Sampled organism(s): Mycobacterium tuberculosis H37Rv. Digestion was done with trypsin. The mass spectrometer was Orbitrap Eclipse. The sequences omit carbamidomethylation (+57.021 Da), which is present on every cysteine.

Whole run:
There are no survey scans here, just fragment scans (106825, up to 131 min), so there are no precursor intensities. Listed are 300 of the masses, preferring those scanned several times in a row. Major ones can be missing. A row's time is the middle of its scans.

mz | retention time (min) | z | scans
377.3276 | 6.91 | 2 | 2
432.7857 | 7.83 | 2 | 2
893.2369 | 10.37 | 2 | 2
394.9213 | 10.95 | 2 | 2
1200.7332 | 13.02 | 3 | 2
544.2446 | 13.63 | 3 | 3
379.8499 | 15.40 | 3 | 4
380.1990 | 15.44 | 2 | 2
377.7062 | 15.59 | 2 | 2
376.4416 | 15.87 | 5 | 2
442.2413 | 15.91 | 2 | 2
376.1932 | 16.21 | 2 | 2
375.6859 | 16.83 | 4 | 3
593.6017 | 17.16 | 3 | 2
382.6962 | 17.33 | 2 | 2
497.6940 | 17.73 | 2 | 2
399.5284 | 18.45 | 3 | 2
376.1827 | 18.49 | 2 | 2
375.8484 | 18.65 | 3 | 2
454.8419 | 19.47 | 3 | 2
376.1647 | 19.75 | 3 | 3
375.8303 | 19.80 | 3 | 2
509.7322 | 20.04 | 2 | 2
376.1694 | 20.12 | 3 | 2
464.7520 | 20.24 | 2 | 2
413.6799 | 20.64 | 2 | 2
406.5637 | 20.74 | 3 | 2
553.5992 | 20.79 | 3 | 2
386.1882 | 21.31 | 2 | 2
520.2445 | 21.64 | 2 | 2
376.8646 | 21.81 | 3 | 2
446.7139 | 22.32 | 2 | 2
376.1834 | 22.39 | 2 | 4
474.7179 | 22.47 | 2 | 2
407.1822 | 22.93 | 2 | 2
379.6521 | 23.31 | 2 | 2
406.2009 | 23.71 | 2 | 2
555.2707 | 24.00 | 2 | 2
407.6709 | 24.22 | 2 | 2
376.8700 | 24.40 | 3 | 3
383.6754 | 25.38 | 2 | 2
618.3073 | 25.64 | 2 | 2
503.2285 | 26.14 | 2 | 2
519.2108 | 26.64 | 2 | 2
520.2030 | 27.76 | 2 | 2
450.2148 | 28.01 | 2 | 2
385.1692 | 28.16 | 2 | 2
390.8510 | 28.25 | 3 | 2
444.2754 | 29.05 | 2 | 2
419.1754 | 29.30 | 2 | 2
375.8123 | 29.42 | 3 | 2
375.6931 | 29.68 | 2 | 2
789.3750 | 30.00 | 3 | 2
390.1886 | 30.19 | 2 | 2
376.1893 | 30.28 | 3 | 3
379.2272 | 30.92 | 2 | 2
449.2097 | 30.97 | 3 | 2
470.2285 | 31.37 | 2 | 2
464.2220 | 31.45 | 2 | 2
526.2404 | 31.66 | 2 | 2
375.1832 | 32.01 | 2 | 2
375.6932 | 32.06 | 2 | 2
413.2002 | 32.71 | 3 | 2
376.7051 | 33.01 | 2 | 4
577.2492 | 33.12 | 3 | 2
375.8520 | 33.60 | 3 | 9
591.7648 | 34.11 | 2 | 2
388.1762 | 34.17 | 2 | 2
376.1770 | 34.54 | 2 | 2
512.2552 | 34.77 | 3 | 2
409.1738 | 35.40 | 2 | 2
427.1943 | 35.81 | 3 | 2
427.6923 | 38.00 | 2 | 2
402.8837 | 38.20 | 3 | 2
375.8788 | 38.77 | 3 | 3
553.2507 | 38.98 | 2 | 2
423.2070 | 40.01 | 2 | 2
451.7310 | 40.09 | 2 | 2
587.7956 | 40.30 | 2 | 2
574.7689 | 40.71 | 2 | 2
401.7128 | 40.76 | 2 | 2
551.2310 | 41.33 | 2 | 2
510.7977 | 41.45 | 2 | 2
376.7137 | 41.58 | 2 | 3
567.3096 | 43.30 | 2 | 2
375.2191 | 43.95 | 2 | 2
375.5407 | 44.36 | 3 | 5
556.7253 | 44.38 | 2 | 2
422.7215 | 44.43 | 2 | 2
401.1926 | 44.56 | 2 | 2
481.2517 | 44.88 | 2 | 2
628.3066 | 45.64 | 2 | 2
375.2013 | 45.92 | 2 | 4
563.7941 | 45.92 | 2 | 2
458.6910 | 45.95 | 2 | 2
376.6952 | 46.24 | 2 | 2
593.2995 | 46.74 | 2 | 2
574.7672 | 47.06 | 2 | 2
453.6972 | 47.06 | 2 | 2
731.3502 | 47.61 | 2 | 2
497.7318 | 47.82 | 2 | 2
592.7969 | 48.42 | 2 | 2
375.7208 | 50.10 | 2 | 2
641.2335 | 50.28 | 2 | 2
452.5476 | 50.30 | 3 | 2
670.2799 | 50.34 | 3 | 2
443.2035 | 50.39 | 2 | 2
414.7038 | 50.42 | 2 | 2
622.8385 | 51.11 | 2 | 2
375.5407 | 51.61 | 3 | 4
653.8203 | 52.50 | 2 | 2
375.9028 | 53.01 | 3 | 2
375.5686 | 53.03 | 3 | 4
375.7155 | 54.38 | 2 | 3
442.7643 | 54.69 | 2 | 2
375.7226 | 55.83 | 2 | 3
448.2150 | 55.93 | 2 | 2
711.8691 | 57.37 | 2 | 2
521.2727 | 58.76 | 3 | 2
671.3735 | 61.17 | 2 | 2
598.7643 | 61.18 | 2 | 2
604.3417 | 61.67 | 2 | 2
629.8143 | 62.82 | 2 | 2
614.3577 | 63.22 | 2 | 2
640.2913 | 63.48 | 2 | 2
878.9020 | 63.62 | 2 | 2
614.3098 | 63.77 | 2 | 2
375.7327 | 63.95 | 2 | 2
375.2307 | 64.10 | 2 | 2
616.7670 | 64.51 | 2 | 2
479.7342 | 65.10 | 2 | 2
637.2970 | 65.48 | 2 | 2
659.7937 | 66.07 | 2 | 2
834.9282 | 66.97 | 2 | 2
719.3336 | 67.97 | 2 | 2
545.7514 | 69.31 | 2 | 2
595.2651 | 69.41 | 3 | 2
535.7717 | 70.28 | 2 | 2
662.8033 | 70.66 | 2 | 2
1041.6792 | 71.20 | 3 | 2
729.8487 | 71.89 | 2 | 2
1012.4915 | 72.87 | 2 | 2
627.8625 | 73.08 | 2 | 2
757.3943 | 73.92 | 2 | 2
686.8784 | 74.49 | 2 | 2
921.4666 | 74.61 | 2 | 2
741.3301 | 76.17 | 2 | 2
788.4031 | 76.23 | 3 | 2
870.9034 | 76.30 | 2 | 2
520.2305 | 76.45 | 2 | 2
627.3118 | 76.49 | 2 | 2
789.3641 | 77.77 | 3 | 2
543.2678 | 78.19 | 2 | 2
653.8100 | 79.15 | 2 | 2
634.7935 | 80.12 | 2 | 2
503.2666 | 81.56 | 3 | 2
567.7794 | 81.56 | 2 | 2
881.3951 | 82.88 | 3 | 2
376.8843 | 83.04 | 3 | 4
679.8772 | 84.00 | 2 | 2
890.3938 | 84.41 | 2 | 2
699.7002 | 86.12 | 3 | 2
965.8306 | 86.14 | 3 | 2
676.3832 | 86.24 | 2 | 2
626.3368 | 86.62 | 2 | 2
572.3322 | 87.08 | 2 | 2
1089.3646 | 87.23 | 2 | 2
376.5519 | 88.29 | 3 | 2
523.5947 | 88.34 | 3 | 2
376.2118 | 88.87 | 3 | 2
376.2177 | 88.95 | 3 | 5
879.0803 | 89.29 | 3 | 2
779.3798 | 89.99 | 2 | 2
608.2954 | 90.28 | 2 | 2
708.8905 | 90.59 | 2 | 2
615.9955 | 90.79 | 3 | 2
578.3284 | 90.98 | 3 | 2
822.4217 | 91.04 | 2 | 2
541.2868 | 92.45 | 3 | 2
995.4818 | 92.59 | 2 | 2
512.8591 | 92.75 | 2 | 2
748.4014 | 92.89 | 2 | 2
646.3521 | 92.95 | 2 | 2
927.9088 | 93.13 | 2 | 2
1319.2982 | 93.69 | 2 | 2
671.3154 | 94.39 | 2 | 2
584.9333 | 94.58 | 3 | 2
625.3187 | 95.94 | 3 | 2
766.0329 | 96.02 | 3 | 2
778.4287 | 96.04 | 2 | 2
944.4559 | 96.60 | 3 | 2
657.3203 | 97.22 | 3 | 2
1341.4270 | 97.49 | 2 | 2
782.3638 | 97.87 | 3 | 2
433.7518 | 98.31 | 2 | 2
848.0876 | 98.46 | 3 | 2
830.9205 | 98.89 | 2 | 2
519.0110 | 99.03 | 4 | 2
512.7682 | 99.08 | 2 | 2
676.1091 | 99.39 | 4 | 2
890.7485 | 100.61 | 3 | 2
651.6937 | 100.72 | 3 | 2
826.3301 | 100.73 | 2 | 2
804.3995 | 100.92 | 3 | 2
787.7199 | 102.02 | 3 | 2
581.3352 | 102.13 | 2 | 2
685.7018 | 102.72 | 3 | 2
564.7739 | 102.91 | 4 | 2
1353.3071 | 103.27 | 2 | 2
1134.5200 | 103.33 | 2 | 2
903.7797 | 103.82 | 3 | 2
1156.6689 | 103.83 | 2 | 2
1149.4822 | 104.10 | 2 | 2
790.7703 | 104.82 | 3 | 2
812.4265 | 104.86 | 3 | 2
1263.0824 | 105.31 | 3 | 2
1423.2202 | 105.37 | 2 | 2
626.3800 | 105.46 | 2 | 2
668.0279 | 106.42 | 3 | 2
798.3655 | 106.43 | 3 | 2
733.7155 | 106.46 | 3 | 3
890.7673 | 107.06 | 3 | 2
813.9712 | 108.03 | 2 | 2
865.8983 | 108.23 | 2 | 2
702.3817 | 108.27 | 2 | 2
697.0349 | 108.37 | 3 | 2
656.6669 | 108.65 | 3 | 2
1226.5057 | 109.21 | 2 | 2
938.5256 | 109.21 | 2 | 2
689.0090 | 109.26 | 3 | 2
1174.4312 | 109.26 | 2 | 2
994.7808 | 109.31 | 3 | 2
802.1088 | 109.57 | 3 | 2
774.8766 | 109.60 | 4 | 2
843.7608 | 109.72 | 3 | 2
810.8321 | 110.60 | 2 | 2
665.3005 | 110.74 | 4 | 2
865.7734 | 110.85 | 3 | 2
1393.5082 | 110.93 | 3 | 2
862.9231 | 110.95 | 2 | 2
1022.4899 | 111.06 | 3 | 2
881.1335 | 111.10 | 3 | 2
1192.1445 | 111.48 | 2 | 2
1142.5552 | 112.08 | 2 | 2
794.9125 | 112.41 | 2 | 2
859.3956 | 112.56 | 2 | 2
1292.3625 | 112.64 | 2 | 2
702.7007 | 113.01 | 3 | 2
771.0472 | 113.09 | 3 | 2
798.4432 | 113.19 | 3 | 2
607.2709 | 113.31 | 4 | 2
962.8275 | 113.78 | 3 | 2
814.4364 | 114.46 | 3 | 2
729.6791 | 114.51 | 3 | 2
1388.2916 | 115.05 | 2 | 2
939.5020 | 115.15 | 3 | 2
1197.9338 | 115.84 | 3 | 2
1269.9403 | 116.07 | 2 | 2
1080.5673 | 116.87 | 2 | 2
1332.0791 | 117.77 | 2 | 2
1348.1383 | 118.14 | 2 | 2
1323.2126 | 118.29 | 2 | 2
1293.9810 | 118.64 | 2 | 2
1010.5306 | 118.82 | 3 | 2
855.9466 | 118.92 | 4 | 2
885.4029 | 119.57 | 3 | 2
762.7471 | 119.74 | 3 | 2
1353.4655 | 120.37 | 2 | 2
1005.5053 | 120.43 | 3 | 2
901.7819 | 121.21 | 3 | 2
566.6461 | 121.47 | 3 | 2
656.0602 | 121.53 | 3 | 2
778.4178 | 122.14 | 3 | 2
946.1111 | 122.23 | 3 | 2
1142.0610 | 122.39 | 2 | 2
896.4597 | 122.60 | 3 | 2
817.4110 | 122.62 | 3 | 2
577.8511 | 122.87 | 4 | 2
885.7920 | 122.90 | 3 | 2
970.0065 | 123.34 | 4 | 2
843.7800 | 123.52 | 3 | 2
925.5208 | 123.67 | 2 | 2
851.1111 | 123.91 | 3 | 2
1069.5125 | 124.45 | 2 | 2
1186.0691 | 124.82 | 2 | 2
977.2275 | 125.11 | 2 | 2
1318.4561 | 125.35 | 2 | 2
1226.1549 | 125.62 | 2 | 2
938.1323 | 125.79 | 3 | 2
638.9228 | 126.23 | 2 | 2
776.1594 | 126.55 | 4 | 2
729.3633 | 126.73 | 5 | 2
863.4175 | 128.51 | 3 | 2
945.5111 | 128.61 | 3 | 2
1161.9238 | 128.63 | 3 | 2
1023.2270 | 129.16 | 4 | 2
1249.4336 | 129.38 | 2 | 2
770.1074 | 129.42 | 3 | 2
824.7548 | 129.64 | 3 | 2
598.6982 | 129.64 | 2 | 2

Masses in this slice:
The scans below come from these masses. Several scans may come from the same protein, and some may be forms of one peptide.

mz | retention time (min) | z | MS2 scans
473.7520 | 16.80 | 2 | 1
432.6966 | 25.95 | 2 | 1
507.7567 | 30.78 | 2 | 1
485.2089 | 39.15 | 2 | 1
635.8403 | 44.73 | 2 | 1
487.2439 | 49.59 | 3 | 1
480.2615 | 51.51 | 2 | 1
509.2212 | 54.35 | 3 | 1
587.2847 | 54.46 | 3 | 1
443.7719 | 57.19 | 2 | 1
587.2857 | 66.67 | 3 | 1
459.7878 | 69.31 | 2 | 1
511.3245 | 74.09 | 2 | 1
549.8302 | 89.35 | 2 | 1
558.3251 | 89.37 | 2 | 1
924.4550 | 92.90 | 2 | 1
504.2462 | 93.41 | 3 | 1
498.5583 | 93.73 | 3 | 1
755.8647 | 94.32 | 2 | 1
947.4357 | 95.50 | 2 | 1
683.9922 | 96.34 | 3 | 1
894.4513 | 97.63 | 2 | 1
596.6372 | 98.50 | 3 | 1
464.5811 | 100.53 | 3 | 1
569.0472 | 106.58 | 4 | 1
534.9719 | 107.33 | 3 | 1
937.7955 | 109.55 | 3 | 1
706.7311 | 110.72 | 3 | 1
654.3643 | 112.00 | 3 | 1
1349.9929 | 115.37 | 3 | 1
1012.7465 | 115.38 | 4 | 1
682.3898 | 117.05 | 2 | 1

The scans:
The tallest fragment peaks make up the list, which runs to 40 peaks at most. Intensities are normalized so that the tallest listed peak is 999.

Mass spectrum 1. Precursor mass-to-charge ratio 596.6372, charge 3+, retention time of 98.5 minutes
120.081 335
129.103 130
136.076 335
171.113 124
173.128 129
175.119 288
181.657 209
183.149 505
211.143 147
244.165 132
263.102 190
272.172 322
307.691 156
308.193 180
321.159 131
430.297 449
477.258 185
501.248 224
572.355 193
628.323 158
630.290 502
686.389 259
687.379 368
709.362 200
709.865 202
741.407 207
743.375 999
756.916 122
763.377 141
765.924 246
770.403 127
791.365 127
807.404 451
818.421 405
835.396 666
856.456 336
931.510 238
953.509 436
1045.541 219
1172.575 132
Peak annotations:
- y1, 175.119
- y3, 501.248
- y4, 630.290
- y5, 743.375
- y6, 856.456
- y7, 953.509
- y7++, 477.258
- y12++, 763.377
- b7, 835.396
- b9, 1045.541
- b13++, 807.404
- y2-NH3, 321.159
- int(PL-CO), 183.149
- int(PL), 211.143
- imm Y, 136.076
Assignment: VYRDETAPLLEYYR, high, 99%
From: Adenylate kinase (adk, P9WKF5)

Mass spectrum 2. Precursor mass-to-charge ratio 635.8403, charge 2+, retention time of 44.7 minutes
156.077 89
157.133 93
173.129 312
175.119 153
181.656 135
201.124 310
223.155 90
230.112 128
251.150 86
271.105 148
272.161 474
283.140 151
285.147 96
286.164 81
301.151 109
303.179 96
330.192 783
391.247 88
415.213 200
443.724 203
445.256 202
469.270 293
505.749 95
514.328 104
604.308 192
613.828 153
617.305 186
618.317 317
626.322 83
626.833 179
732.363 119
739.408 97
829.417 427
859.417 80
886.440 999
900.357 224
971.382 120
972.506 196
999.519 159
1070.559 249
Peak annotations:
- y1, 175.119
- y6, 604.308
- y8, 732.363
- y9, 829.417
- y9++, 415.213
- y10, 886.440
- y10++, 443.724
- y11, 999.519
- y12, 1070.559
- b2, 201.124
- b3, 272.161
- a2, 173.129
- p-H2O++, 626.833
- int(GPGA), 283.140
Assignment: TVAIGPGAGPSSTR, high, 99%
From: Anti-sigma factor antagonist (Rv1904, O07728)

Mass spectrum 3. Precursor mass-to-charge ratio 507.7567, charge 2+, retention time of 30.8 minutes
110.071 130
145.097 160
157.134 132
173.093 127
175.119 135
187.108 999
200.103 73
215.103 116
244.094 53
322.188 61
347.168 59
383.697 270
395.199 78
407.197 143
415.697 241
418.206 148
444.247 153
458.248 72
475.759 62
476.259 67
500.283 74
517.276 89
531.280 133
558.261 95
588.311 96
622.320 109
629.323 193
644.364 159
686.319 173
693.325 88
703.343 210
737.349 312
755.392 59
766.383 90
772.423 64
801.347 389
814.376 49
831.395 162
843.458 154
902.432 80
Peak annotations:
- y1, 175.119
- y5, 693.325
- y5++, 347.168
- y6++, 415.697
- b3, 322.188
- y4-CH4SO, 500.283
- y5-CH4SO, 629.323
- y6-CH4SO, 766.383
- y6-CH4SO++, 383.697
- a2, 157.134
- p-CH4SO++, 475.759
- imm H, 110.071
- p-CH4SO++ 13C, 476.259
Assignment: ALHEM(+15.99)LER, fairly high, 90%
From: Adenylate kinase (adk, P9WKF5)
Apparently also in the isolation window: TAAQLSPAEK, 2+, precursor 508.27. Ions: b2 173.093, y4 444.247, y5 531.280, y6 644.364, y7 772.423, y8 843.458

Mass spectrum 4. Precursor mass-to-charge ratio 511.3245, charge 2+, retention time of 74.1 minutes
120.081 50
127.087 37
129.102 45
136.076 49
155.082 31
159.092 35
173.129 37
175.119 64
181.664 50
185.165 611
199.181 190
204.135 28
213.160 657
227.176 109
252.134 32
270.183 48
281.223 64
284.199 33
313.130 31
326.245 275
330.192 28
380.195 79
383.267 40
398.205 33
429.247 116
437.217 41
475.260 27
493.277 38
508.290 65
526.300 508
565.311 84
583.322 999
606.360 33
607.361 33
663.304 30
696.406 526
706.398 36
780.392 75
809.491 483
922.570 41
Peak annotations:
- y2, 204.135
- y5, 429.247
- y6, 526.300
- y7, 583.322
- y8, 696.406
- y9, 809.491
- y10, 922.570
- b2, 213.160
- b3, 326.245
- y1-H2O, 129.102
- a2, 185.165
- int(GP-CO), 127.087
- int(GP), 155.082
- int(LL-CO), 199.181
- int(LL), 227.176
- int(GPP), 252.134
- int(LLG), 284.199
- int(PPGAG), 380.195
Assignment: VLLLGPPGAGK, high, 99%
From: Adenylate kinase (adk, P9WKF5)

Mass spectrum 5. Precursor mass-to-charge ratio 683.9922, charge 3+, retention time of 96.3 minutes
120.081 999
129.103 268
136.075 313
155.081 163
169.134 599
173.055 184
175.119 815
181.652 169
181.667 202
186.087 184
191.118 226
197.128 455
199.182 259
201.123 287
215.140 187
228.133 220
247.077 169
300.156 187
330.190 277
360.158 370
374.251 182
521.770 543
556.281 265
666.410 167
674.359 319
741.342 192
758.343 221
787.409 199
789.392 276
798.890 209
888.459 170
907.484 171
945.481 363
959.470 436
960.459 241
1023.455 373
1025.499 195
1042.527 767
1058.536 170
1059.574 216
Peak annotations:
- y1, 175.119
- y3, 374.251
- y6, 674.359
- y7, 789.392
- y9, 1023.455
- y13++, 741.342
- b2, 173.055
- int(IMD), 360.158
- int(PVIMD), 556.281
Assignment: DGSPVIMDLVSM(+15.99)DNADAKR, fairly high, 90%
From: Cell division protein SepF (sepF, P9WGJ5)

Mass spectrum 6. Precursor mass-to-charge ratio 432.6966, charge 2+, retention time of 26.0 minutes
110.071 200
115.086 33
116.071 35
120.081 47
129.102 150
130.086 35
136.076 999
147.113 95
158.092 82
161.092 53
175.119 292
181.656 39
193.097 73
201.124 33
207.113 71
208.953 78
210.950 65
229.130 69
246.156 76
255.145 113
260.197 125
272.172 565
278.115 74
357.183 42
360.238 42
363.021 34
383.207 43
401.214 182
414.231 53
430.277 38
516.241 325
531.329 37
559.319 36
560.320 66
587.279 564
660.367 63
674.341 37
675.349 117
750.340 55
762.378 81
Peak annotations:
- y1, 175.119
- y2, 272.172
- y3, 401.214
- y4, 516.241
- y5, 587.279
- y6, 750.340
- b3, 278.115
- y1-NH3, 158.092
- y2-NH3, 255.145
- y3-H2O, 383.207
- imm Y, 136.076
Assignment: GGYADEPR, high, 99%
From: Cell division protein SepF (sepF, P9WGJ5)

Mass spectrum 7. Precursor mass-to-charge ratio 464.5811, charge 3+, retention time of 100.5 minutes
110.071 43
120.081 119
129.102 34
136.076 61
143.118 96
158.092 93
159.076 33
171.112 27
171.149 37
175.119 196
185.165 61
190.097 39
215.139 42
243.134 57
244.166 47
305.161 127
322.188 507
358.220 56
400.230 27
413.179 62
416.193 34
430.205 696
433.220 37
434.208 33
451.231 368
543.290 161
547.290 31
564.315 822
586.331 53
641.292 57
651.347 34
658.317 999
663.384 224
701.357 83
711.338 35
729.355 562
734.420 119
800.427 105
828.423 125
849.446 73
Peak annotations:
- y1, 175.119
- y2, 322.188
- y3, 451.231
- y4, 564.315
- y5, 663.384
- y6, 734.420
- y7, 849.446
- b3++, 158.092
- b4, 430.205
- b5, 543.290
- b6, 658.317
- b7, 729.355
- b8, 828.423
- y2-NH3, 305.161
- y3-H2O, 433.220
- y3-NH3, 434.208
- y4-NH3, 547.290
- b4-NH3, 413.179
- b6-NH3, 641.292
- b7-H2O, 711.338
- a7, 701.357
- a8, 800.427
- int(AV-CO), 143.118
- int(GT), 159.076
- int(AV), 171.112
- int(LE-CO), 215.139
- int(LE), 243.134
- imm F, 120.081
Assignment: RGTDIDAVLEFR, high, 99%
From: Adenylate kinase (adk, P9WKF5)

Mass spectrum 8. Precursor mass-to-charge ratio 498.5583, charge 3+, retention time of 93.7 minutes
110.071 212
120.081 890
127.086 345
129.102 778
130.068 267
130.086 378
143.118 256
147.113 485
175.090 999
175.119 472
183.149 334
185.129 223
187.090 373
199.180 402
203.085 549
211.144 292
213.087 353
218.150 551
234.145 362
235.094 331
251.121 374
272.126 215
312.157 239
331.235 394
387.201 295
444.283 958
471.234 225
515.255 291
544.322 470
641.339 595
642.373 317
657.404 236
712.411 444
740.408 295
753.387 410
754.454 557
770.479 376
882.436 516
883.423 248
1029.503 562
Peak annotations:
- y1, 147.113
- y2, 234.145
- y4, 444.283
- y7, 753.387
- y8, 882.436
- y9, 1029.503
- y9++, 515.255
- b2, 203.085
- y1-H2O, 129.102
- y1-NH3, 130.086
- a2, 175.090
- imm H, 110.071
- imm F, 120.081
Assignment: MAMMFEDGHPLSK, high, 99%
From: Cell division protein SepF (sepF, P9WGJ5)
Apparently also in the isolation window: RADQLGVPLAQIGR, 3+, precursor 498.62. Ions: y1 175.119, b4 471.234, y5 544.322, b6 641.339, y6 657.404, b7 740.408, y7 754.454

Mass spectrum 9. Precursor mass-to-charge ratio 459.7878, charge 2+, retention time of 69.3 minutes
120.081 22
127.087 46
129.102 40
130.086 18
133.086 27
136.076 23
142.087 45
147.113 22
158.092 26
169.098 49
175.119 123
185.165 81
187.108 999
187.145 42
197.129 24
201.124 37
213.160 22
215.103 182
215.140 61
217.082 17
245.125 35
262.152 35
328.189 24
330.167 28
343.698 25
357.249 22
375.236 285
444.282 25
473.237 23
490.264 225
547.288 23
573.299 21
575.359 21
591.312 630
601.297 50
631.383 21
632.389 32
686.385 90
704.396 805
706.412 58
Peak annotations:
- y1, 147.113
- y3, 357.249
- y4, 444.282
- y6, 706.412
- b2, 213.160
- y1-H2O, 129.102
- y1-NH3, 130.086
- a2, 185.165
- imm Y, 136.076
Assignment: VLYVSPLK, fairly high, 90%
From: Probable ATP-dependent helicase Lhr (Large helicase-related protein) (lhr, P96901)
Apparently also in the isolation window: DVLTDLSR, 2+, precursor 459.75. Ions: y1 175.119, b2 215.103, y2 262.152, b3 328.189, y3 375.236, y4 490.264, y5 591.312, y6 704.396

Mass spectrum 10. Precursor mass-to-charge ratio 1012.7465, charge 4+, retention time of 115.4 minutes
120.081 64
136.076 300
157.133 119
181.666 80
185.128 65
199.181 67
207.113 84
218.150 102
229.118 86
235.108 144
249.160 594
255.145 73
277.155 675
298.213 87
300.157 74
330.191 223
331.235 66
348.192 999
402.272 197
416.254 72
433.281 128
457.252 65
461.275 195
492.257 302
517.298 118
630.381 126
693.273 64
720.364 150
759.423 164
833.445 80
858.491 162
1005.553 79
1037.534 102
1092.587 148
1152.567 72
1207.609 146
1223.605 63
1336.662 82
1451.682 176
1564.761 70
Peak annotations:
- y4, 492.257
- y6, 720.364
- y7, 833.445
- y9, 1037.534
- b2, 277.155
- y2-NH3, 255.145
- a2, 249.160
- imm F, 120.081
- imm Y, 136.076
Assignment: YLDAGDLVPSDLTNELVDDRLNNPDAANGFILDGYPR, low, 60% / other, low, 40%
From: Adenylate kinase (adk, P9WKF5), if the peptide is right
Apparently also in the isolation window: IYALLDEDSFVELDALAK, 2+, precursor 1013.03. Ions: y2 218.150, y3 331.235, b3 348.192, y4 402.272, b4 461.275, y5 517.298, y6 630.381, y7 759.423, y8 858.491, y9 1005.553, y10 1092.587, y11 1207.609, y12 1336.662, y13 1451.682, y14 1564.761

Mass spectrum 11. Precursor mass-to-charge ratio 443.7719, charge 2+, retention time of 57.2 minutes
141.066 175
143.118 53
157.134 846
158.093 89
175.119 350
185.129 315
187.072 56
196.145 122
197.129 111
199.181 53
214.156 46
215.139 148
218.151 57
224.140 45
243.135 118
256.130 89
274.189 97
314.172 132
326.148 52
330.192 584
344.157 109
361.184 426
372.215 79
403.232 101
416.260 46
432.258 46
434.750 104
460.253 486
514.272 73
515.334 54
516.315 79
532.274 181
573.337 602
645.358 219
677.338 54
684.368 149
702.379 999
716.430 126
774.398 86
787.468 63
Peak annotations:
- y1, 175.119
- y3, 403.232
- y4, 516.315
- y6, 716.430
- y7, 787.468
- y1-NH3, 158.093
- a2, 143.118
Assignment: VASILVER, medium, 75% / TVIGLVER, very low, 15%
More than one sequence is compatible with the scan.
From: Probable ATP-dependent helicase Lhr (Large helicase-related protein) (lhr, P96901), if the peptide is right
Apparently also in the isolation window: ALELVGER, 2+, precursor 443.75. Ions: b2 185.129, b3 314.172, y3 361.184, y4 460.253, y5 573.337, y6 702.379

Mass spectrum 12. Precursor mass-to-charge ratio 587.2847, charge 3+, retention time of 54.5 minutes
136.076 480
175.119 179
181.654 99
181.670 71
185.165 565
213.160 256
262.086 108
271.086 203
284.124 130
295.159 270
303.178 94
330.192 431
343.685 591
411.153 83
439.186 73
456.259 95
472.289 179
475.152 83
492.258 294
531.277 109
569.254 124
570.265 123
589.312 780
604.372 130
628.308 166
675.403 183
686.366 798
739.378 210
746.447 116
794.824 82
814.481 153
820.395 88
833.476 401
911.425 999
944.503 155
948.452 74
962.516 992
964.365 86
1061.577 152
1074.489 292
Peak annotations:
- y1, 175.119
- y4, 492.258
- y5, 589.312
- y5++, 295.159
- y6, 686.366
- y6++, 343.685
- b6, 628.308
- b9, 911.425
- b10, 1074.489
- int(GEP), 284.124
- int(LRGE), 456.259
- imm Y, 136.076
Assignment: GDLRGEPADYPPPGYR, fairly high, 90%
From: Cell division protein SepF (sepF, P9WGJ5)

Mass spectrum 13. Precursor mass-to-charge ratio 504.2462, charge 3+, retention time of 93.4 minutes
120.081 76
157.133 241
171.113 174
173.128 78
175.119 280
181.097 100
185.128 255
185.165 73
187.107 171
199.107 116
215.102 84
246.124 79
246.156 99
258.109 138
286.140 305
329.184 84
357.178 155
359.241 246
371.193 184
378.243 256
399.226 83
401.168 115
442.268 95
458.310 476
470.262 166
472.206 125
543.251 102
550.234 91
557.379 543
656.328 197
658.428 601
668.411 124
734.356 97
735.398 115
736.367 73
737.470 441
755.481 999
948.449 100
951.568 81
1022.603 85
Peak annotations:
- y1, 175.119
- y2, 246.156
- y6, 736.367
- a2, 173.128
- imm F, 120.081
Assignment: TVDAVGTMDEVFAR, low, 60% / other, low, 40%
From: Adenylate kinase (adk, P9WKF5), if the peptide is right
Apparently also in the isolation window: LAADVADVPTVVIAR, 3+, precursor 503.96. Ions: b2 185.128, y3 359.241, b4 371.193, y4 458.310, b5 470.262, y5 557.379, b7 656.328, y6 658.428, y7 755.481

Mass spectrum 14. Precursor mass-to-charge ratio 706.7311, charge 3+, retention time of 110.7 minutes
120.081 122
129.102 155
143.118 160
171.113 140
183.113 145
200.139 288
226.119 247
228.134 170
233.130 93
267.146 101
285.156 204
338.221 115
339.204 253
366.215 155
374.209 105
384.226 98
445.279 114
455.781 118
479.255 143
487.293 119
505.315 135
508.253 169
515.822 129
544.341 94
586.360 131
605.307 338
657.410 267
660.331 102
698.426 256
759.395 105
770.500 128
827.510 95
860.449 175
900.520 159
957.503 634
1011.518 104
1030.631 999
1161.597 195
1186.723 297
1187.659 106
Peak annotations:
- y5, 508.253
- y6, 605.307
- y9, 860.449
- b7, 827.510
- b8-H2O++, 455.781
- b9-H2O++, 505.315
Assignment: RLIPLYATVETALAPPPSAH at M+1, low, 60% / other, low, 40%
From: Anti-sigma factor antagonist (Rv1904, O07728), if the peptide is right

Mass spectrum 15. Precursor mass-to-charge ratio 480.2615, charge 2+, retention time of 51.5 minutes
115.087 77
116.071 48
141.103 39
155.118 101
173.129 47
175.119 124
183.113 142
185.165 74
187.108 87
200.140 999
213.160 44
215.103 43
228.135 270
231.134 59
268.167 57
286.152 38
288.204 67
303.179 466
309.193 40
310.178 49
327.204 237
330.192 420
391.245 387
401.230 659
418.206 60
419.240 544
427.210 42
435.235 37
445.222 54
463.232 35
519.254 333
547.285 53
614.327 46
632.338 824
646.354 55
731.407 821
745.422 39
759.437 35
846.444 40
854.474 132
Peak annotations:
- y1, 175.119
- y2, 288.204
- y5, 547.285
- y6, 646.354
- y7, 745.422
- b2, 215.103
- a2, 187.108
Assignment: DVVVGSDLR, fairly high, 90%
From: FHA domain-containing protein (Rv3360, O50389)
Apparently also in the isolation window: NLVLTDGAR, 2+, precursor 479.77. Ions: b2 228.135, y3 303.179, b3 327.204, y4 418.206, y5 519.254, y6 632.338, y7 731.407

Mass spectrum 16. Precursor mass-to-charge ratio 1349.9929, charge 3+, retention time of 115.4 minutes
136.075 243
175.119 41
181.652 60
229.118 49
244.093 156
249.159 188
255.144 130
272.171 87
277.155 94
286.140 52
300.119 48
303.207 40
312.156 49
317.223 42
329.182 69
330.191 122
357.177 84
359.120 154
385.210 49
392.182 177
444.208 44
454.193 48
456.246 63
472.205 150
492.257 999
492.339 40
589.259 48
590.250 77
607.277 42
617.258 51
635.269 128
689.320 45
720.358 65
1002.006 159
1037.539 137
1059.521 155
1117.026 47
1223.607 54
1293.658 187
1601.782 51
Peak annotations:
- y1, 175.119
- y2, 272.171
- y4, 492.257
- y5, 607.277
- y9, 1037.539
- y12, 1293.658
- y18++, 1002.006
- y19++, 1059.521
- y20++, 1117.026
- b2, 277.155
- b3, 392.182
- b6, 635.269
- y2-NH3, 255.144
- y15-H2O, 1601.782
- b6-H2O, 617.258
- a2, 249.159
- int(LD), 229.118
- int(NE), 244.093
- int(GDL), 286.140
- int(PSD), 300.119
- int(LTN), 329.182
- int(NEL), 357.177
- int(DAGD), 359.120
- int(GDLV), 385.210
- int(DLTN), 444.208
- int(NELV), 456.246
- imm Y, 136.075
Assignment: YLDAGDLVPSDLTNELVDDRLNNPDAANGFILDGYPR, fairly high, 90%
From: Adenylate kinase (adk, P9WKF5)

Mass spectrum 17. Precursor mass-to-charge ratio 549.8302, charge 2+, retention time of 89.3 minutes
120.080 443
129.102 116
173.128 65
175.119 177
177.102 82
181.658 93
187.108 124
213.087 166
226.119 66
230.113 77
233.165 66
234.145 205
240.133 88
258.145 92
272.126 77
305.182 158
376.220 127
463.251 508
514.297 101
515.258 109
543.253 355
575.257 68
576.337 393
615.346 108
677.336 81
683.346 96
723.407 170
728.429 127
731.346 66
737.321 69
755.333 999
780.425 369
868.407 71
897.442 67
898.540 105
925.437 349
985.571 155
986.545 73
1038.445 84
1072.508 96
Peak annotations:
- y1, 175.119
- y4, 514.297
- y5, 615.346
- y6, 728.429
- y8, 898.540
- y9, 985.571
- b3, 258.145
- b3-H2O, 240.133
- a2, 173.128
Assignment: ISGLLTPELR, fairly high, 90%
From: Uncharacterized protein Rv1148c (Rv1148c, P9WM55) (or a close relative)
Apparently also in the isolation window: AERGEPDLGFISAASK, 3+, precursor 549.95. Ions: y2 234.145, y3 305.182, y4 376.220, y5 463.251, b5 543.253, y6 576.337, y7 723.407, b7 755.333, y8 780.425, b9 925.437, b10 1072.508

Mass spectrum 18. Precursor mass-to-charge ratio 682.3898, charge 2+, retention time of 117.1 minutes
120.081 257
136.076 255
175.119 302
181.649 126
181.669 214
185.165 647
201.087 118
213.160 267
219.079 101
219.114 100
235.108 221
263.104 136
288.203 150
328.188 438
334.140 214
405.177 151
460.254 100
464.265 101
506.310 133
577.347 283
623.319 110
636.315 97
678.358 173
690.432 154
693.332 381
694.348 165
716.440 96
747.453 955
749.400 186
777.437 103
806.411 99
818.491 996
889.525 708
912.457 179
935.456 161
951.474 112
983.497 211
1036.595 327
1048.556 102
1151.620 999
Peak annotations:
- y1, 175.119
- y2, 288.203
- y4, 506.310
- y5, 577.347
- y6, 690.432
- y7, 747.453
- y8, 818.491
- y9, 889.525
- y10, 1036.595
- y11, 1151.620
- b2, 213.160
- b3, 328.188
- a2, 185.165
- int(FA), 219.114
- int(DF-CO), 235.108
- int(DF), 263.104
- int(DFA), 334.140
- int(DFAA), 405.177
- imm F, 120.081
Assignment: LVDFAAGLAFALR, high, 99%
From: Cell division protein SepF (sepF, P9WGJ5)
Apparently also in the isolation window: AEAVNPALNALAYAAFDVAR, 3+, precursor 683.03. Ions: b2 201.087, y4 460.254, y6 678.358, y7 749.400, y8 912.457, y9 983.497

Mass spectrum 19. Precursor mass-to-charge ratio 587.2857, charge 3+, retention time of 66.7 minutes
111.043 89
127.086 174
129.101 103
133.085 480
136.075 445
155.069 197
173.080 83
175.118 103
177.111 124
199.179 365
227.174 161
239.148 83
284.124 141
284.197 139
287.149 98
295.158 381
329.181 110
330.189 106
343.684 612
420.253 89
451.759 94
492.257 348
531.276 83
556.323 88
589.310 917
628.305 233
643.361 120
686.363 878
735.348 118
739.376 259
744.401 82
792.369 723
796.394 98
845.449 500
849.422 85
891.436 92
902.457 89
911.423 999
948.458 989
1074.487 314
The same precursor as scan 12, but 12 min later. Recurring here: scan 12's b9, b10, y1, y4, y5, y5++, y6 and y6++.
Peak annotations:
- y1, 175.118
- y4, 492.257
- y5, 589.310
- y5++, 295.158
- y6, 686.363
- y6++, 343.684
- y7, 849.422
- b6, 628.305
- b8, 796.394
- b9, 911.423
- b10, 1074.487
- int(GEP), 284.124
- imm Y, 136.075
Assignment: GDLRGEPADYPPPGYR, fairly high, 90%
From: Cell division protein SepF (sepF, P9WGJ5)
Apparently also in the isolation window: LLGVGCAETVR, 2+, precursor 587.82. Ions: b2 227.174, b3 284.197, y6 735.348, y7 792.369, y8 891.436, y9 948.458

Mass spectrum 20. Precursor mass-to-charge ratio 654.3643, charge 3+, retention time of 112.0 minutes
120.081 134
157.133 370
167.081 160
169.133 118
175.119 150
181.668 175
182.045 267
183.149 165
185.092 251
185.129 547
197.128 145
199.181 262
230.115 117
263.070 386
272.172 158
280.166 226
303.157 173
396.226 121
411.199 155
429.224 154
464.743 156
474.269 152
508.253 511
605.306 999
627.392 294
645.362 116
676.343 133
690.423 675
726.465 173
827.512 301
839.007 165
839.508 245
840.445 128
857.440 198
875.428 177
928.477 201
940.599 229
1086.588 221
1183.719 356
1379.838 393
Peak annotations:
- y4, 411.199
- y5, 508.253
- y6, 605.306
- y6++, 303.157
- y7, 676.343
- a2, 199.181
- int(PLYATV), 645.362
Assignment: LIPLYATVETALAPPPSAH, low, 60% / other, low, 40%
From: Anti-sigma factor antagonist (Rv1904, O07728), if the peptide is right
Apparently also in the isolation window: LAVPSLPVGSVLTVGLGKPR, 3+, precursor 654.07. Ions: y1 175.119, b2 185.129, y2 272.172, y6 627.392, y7 726.465, y8 827.512, y9 940.599, y12 1183.719, y14 1379.838

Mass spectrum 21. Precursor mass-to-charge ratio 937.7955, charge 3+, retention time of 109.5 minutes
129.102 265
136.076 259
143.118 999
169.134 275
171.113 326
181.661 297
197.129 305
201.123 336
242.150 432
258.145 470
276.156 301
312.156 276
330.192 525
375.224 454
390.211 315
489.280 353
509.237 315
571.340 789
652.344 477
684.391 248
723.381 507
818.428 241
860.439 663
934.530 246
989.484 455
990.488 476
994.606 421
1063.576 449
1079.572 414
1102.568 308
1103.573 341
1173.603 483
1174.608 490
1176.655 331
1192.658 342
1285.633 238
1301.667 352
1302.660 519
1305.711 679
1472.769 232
Peak annotations:
- y3, 390.211
- y4, 489.280
- y5, 652.344
- y6, 723.381
- y7, 860.439
- y8, 989.484
- y9, 1102.568
- y10, 1173.603
- y11, 1301.667
- y24++, 1285.633
- b2, 171.113
- b3, 242.150
- a2, 143.118
- imm Y, 136.076
- y8 13C, 990.488
- y9 13C, 1103.573
- y10 13C, 1174.608
- y11 13C, 1302.660
Assignment: GIASGGTTVNFGDYGIQALEHAYVTNR, fairly high, 90%
From: Large ribosomal subunit protein uL16 (rplP, P9WHD5)
Apparently also in the isolation window: LTDLQLLHELEPVVEK, 2+, precursor 938.53. Ions: y2 276.156, y3 375.224, b6 684.391, b9 1063.576, y9 1079.572, y10 1192.658, b11 1305.711

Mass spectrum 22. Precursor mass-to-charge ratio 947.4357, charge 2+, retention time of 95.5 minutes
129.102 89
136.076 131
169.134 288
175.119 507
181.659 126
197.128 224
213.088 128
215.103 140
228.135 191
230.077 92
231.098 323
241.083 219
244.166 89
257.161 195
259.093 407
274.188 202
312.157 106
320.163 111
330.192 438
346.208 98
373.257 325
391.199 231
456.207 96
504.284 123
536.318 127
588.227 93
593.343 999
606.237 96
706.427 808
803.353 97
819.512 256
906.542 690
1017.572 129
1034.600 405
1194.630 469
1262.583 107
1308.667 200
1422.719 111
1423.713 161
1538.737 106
Peak annotations:
- b5, 456.207
- y1-H2O, 129.102
Assignment: DGSPVIM(+15.99)DLVSMDNADAK, low, 50% / DGSPVIMDLVSM(+15.99)DNADAK, very low, 10% / other, low, 40%
The site of the modification is ambiguous.
From: Cell division protein SepF (sepF, P9WGJ5), if the peptide is right

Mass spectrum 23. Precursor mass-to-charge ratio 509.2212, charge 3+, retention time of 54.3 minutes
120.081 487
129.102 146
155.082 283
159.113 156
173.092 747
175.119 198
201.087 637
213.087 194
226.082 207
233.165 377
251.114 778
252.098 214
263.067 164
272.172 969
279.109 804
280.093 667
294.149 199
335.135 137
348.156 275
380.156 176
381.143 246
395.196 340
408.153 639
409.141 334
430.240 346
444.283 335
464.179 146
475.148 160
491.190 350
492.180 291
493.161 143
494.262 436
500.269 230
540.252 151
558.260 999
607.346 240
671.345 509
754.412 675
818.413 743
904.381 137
Peak annotations:
- y4, 444.283
- y1-H2O, 129.102
- imm F, 120.081
Assignment: MAM(+15.99)M(+15.99)FEDGHPLSK, low, 50% / other, low, 50%
From: Cell division protein SepF (sepF, P9WGJ5), if the peptide is right
Apparently also in the isolation window: AEFIYTM(+15.99)K, 2+, precursor 509.75. Ions: b2 201.087, y2 294.149, b3 348.156, y3 395.196, y4 558.260, y5 671.345, y6 818.413

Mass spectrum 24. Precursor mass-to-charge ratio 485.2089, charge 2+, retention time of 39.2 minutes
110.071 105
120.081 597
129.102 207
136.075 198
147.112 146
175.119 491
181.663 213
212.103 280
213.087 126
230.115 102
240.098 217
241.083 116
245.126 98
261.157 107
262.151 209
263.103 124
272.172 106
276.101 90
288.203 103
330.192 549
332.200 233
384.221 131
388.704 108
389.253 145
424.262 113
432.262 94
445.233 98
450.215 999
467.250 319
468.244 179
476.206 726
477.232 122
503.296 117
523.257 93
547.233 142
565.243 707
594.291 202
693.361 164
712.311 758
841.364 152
Peak annotations:
- y1, 175.119
- y2, 262.151
- y4, 450.215
- y5, 565.243
- y6, 712.311
- y7, 841.364
- y2-NH3, 245.126
- y5-H2O, 547.233
- b2-H2O, 240.098
- b2-NH3, 241.083
- a2, 230.115
- p-H2O++, 476.206
- int(FD), 263.103
- int(GMS), 276.101
- imm F, 120.081
Assignment: QEFDGMSR, high, 99%
From: Uncharacterized protein Rv1148c (Rv1148c, P9WM55) (or a close relative)

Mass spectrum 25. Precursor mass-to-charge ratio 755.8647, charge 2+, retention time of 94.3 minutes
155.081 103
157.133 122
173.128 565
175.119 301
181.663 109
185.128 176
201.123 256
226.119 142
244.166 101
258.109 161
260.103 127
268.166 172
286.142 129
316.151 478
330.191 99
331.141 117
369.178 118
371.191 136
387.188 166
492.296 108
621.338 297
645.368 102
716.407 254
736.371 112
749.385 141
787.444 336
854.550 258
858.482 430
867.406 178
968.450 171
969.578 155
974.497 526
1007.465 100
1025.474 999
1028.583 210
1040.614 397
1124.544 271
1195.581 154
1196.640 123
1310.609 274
Peak annotations:
- y1, 175.119
- y4, 492.296
- y5, 621.338
- y6, 736.371
- y7, 867.406
- y8, 968.450
- y9, 1025.474
- y10, 1124.544
- y11, 1195.581
- y12, 1310.609
- b2, 201.123
- b3, 316.151
- b4, 387.188
- y9-H2O, 1007.465
- b4-H2O, 369.178
- a2, 173.128
- int(VDA), 286.142
Assignment: TVDAVGTMDEVFAR, high, 99%
From: Adenylate kinase (adk, P9WKF5)
Apparently also in the isolation window: LAADVADVPTVVIAR, 2+, precursor 755.44. Ions: b2 185.128, b4 371.191, y8 854.550, y9 969.578, y10 1040.614

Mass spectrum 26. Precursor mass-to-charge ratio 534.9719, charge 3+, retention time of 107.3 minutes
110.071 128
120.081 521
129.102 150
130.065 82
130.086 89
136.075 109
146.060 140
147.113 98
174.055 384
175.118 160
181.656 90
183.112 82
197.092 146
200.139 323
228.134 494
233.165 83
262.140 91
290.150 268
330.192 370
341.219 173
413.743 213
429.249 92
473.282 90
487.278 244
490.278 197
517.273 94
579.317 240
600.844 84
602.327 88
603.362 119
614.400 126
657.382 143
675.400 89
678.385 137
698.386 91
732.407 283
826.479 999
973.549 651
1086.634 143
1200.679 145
Peak annotations:
- y1, 147.113
- y5, 614.400
- y7, 826.479
- y7++, 413.743
- y8, 973.549
- y8++, 487.278
- y9, 1086.634
- y10, 1200.679
- y10++, 600.844
- y11++, 657.382
- b2, 290.150
- b4, 517.273
- b11++, 678.385
- y1-H2O, 129.102
- y1-NH3, 130.086
- int(IN-CO), 200.139
- int(IN), 228.134
- int(INI), 341.219
- imm F, 120.081
Assignment: VW(+3.99)INIFPDRPLTK, fairly high, 90%
From: Large ribosomal subunit protein uL16 (rplP, P9WHD5)

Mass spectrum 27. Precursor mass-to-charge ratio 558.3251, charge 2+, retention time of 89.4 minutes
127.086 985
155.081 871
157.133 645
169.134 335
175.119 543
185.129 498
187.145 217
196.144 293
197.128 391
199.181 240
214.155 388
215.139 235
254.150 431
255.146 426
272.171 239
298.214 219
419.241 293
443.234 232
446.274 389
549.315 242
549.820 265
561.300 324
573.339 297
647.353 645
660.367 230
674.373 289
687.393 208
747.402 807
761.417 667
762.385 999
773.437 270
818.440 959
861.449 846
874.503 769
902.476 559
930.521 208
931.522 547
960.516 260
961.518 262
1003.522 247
Peak annotations:
- y1, 175.119
- y4, 446.274
- y5, 561.300
- y6, 660.367
- y7, 747.402
- y8, 818.440
- y9, 931.522
- b2, 185.129
- b3, 298.214
- a2, 157.133
- p-H2O++, 549.315
- p-H2O++ 13C, 549.820
Assignment: ALLASVDALSR, high, 99%
From: Antitoxin ParD2 (parD2, P9WJ75)

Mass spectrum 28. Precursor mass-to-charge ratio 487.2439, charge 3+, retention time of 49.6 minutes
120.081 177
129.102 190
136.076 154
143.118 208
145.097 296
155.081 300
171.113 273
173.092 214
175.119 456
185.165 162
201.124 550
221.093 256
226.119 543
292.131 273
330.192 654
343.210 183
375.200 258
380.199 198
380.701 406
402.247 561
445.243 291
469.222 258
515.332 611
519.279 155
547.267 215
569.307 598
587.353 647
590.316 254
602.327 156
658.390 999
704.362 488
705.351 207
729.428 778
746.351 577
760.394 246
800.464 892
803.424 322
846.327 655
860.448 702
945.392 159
Peak annotations:
- y1, 175.119
- y3, 402.247
- y4, 515.332
- y6, 729.428
- b8, 846.327
- b9, 945.392
Assignment: GRADDTDDVILNR, fairly high, 90%
From: Adenylate kinase (adk, P9WKF5)
Apparently also in the isolation window: ATAAAVLAER, 2+, precursor 486.78. Ions: b2 173.092, y3 375.200, y5 587.353, y6 658.390, y8 800.464

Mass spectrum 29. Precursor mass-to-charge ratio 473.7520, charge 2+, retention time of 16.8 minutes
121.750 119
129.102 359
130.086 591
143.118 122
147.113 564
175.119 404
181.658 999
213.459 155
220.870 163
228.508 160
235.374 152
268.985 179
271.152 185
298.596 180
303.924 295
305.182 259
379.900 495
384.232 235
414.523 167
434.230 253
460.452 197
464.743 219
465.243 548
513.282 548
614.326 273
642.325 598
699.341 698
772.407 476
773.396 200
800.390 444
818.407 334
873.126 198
Peak annotations:
- y1, 147.113
- y3, 305.182
- y4, 434.230
- b2, 271.152
- b3, 384.232
- b4, 513.282
- b5, 642.325
- b6, 699.341
- b7, 800.390
- y1-H2O, 129.102
- y1-NH3, 130.086
- a5, 614.326
- p-H2O++, 464.743
- p-NH3++, 465.243
Assignment: RNIEEGTK, high, 99%
From: Adenylate kinase (adk, P9WKF5)

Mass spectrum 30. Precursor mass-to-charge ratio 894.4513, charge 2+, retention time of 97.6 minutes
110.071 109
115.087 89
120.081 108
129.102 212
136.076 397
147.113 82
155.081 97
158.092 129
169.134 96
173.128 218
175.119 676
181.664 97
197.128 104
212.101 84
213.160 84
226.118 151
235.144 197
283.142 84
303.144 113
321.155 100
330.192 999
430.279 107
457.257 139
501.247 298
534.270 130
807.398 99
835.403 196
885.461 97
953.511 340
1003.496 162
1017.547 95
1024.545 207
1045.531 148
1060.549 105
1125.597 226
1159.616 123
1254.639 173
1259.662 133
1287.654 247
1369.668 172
Same neutral mass as scan 1, in a different charge state. Shared peaks include scan 1's b7, b9, b13++, y1, y3 and y7.
Peak annotations:
- y1, 175.119
- y3, 501.247
- y7, 953.511
- y8, 1024.545
- y9, 1125.597
- y10, 1254.639
- y11, 1369.668
- b4, 534.270
- b7, 835.403
- b9, 1045.531
- b11, 1287.654
- b13++, 807.398
- y1-NH3, 158.092
- y2-NH3, 321.155
- a2, 235.144
- a11, 1259.662
- imm Y, 136.076
Assignment: VYRDETAPLLEYYR, high, 99%
From: Adenylate kinase (adk, P9WKF5)

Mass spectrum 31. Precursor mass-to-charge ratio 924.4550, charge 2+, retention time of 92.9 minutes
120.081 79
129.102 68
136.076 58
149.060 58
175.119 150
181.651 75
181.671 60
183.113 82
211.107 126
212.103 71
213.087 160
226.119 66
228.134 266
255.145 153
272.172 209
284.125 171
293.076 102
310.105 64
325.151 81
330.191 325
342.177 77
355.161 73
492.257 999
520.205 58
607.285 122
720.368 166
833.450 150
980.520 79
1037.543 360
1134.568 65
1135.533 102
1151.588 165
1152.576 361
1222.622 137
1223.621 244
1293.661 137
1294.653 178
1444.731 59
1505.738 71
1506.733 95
Peak annotations:
- y1, 175.119
- y2, 272.172
- y4, 492.257
- y5, 607.285
- y6, 720.368
- y7, 833.450
- y8, 980.520
- y9, 1037.543
- y10, 1151.588
- y11, 1222.622
- y12, 1293.661
- y14, 1505.738
- b2, 228.134
- b3, 342.177
- y2-NH3, 255.145
- y10-NH3, 1134.568
- b2-NH3, 211.107
- b3-NH3, 325.151
- int(NP), 212.103
- int(PD), 213.087
- int(PDA), 284.125
- int(PDAA), 355.161
- imm F, 120.081
- imm Y, 136.076
- y11 13C, 1223.621
- y12 13C, 1294.653
- y14 13C, 1506.733
Assignment: LNNPDAANGFILDGYPR at M+1, medium, 65% / LNNPDAAN(+0.98)GFILDGYPR, very low, 15% / other, very low, 20%
The extra dalton could be deamidation or an isotope peak.
From: Adenylate kinase (adk, P9WKF5), if the peptide is right

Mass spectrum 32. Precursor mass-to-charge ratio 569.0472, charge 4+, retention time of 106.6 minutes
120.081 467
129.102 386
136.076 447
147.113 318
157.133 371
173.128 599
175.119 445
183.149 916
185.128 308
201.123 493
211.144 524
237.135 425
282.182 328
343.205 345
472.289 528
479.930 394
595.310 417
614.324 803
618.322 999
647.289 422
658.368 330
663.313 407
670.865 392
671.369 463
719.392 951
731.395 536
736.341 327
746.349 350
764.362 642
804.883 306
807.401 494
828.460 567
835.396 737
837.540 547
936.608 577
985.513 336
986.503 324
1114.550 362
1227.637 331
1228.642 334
Peak annotations:
- y1, 147.113
- y7, 985.513
- y8, 1114.550
- y9, 1227.637
- y9++, 614.324
- y10++, 670.865
- y11++, 719.392
- y11+++, 479.930
- b5, 663.313
- b6, 764.362
- b7, 835.396
- b13++, 807.401
- y1-H2O, 129.102
- b6-H2O, 746.349
- int(APL), 282.182
- imm Y, 136.076
- y10++ 13C, 671.369
- y9 13C, 1228.642
Assignment: VYRDETAPLLEYYRDQLK at M+1, high, 99%
From: Adenylate kinase (adk, P9WKF5)

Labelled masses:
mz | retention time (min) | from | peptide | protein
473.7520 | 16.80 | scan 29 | RNIEEGTK | adk
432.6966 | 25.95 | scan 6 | GGYADEPR | sepF
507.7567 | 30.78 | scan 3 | ALHEM(+15.99)LER | adk
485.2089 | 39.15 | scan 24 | QEFDGMSR | Rv1148c (or a close relative)
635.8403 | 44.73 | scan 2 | TVAIGPGAGPSSTR | Anti-sigma factor antagonist (O07728)
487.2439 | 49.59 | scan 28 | GRADDTDDVILNR | adk
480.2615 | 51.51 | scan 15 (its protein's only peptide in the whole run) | DVVVGSDLR | FHA domain-containing protein (O50389) (rests on one peptide)
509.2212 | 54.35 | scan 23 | MAM(+15.99)M(+15.99)FEDGHPLSK (uncertain) | sepF, if the peptide is right
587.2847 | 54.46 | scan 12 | GDLRGEPADYPPPGYR | sepF
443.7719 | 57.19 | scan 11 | VASILVER (uncertain) | lhr, if the peptide is right
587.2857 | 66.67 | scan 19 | GDLRGEPADYPPPGYR | sepF
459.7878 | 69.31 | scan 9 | VLYVSPLK | lhr
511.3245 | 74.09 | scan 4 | VLLLGPPGAGK | adk
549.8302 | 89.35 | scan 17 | ISGLLTPELR | Rv1148c (or a close relative)
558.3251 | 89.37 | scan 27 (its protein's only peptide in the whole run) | ALLASVDALSR | parD2 (rests on one peptide)
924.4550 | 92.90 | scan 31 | LNNPDAANGFILDGYPR at M+1 (uncertain) | adk, if the peptide is right
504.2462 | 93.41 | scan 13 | TVDAVGTMDEVFAR (uncertain) | adk, if the peptide is right
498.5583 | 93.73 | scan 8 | MAMMFEDGHPLSK | sepF
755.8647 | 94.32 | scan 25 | TVDAVGTMDEVFAR | adk
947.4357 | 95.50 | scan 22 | DGSPVIM(+15.99)DLVSMDNADAK (only a guess) | sepF, if the peptide is right
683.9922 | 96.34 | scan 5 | DGSPVIMDLVSM(+15.99)DNADAKR | sepF
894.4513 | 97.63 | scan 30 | VYRDETAPLLEYYR | adk
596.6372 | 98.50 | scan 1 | VYRDETAPLLEYYR | adk
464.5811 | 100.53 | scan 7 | RGTDIDAVLEFR | adk
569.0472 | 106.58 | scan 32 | VYRDETAPLLEYYRDQLK at M+1 | adk
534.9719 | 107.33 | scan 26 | VW(+3.99)INIFPDRPLTK | rplP
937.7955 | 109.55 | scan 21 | GIASGGTTVNFGDYGIQALEHAYVTNR | rplP
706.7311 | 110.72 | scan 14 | RLIPLYATVETALAPPPSAH at M+1 (uncertain) | Anti-sigma factor antagonist (O07728), if the peptide is right
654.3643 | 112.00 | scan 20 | LIPLYATVETALAPPPSAH (uncertain) | Anti-sigma factor antagonist (O07728), if the peptide is right
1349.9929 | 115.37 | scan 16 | YLDAGDLVPSDLTNELVDDRLNNPDAANGFILDGYPR | adk
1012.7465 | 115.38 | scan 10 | YLDAGDLVPSDLTNELVDDRLNNPDAANGFILDGYPR (uncertain) | adk, if the peptide is right
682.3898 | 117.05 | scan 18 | LVDFAAGLAFALR | sepF

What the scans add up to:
- Scans 1, 3, 4, 7, 16, 25, 28, 29, 30 and 32: 9 peptides of Adenylate kinase (adk, P9WKF5). These scans cover residues 3-13, 37-44, 52-88, 95-114, 128-140 and 143-174 of its 181 residues. Scans 10, 13 and 31 may belong here too.
- Scans 5, 6, 8, 12, 18 and 19: 5 peptides of Cell division protein SepF (sepF, P9WGJ5). These scans cover residues 59-82, 117-129 and 150-181 of its 218 residues. Scans 22 and 23 may belong here too.
- Scans 17 and 24: 2 peptides of Uncharacterized protein Rv1148c (Rv1148c, P9WM55). These scans cover residues 202-219 of its 454 residues. Each could also come from a close relative.
- Scans 21 and 26: 2 peptides of Large ribosomal subunit protein uL16 (rplP, P9WHD5). These scans cover residues 19-45 and 64-76 of its 138 residues.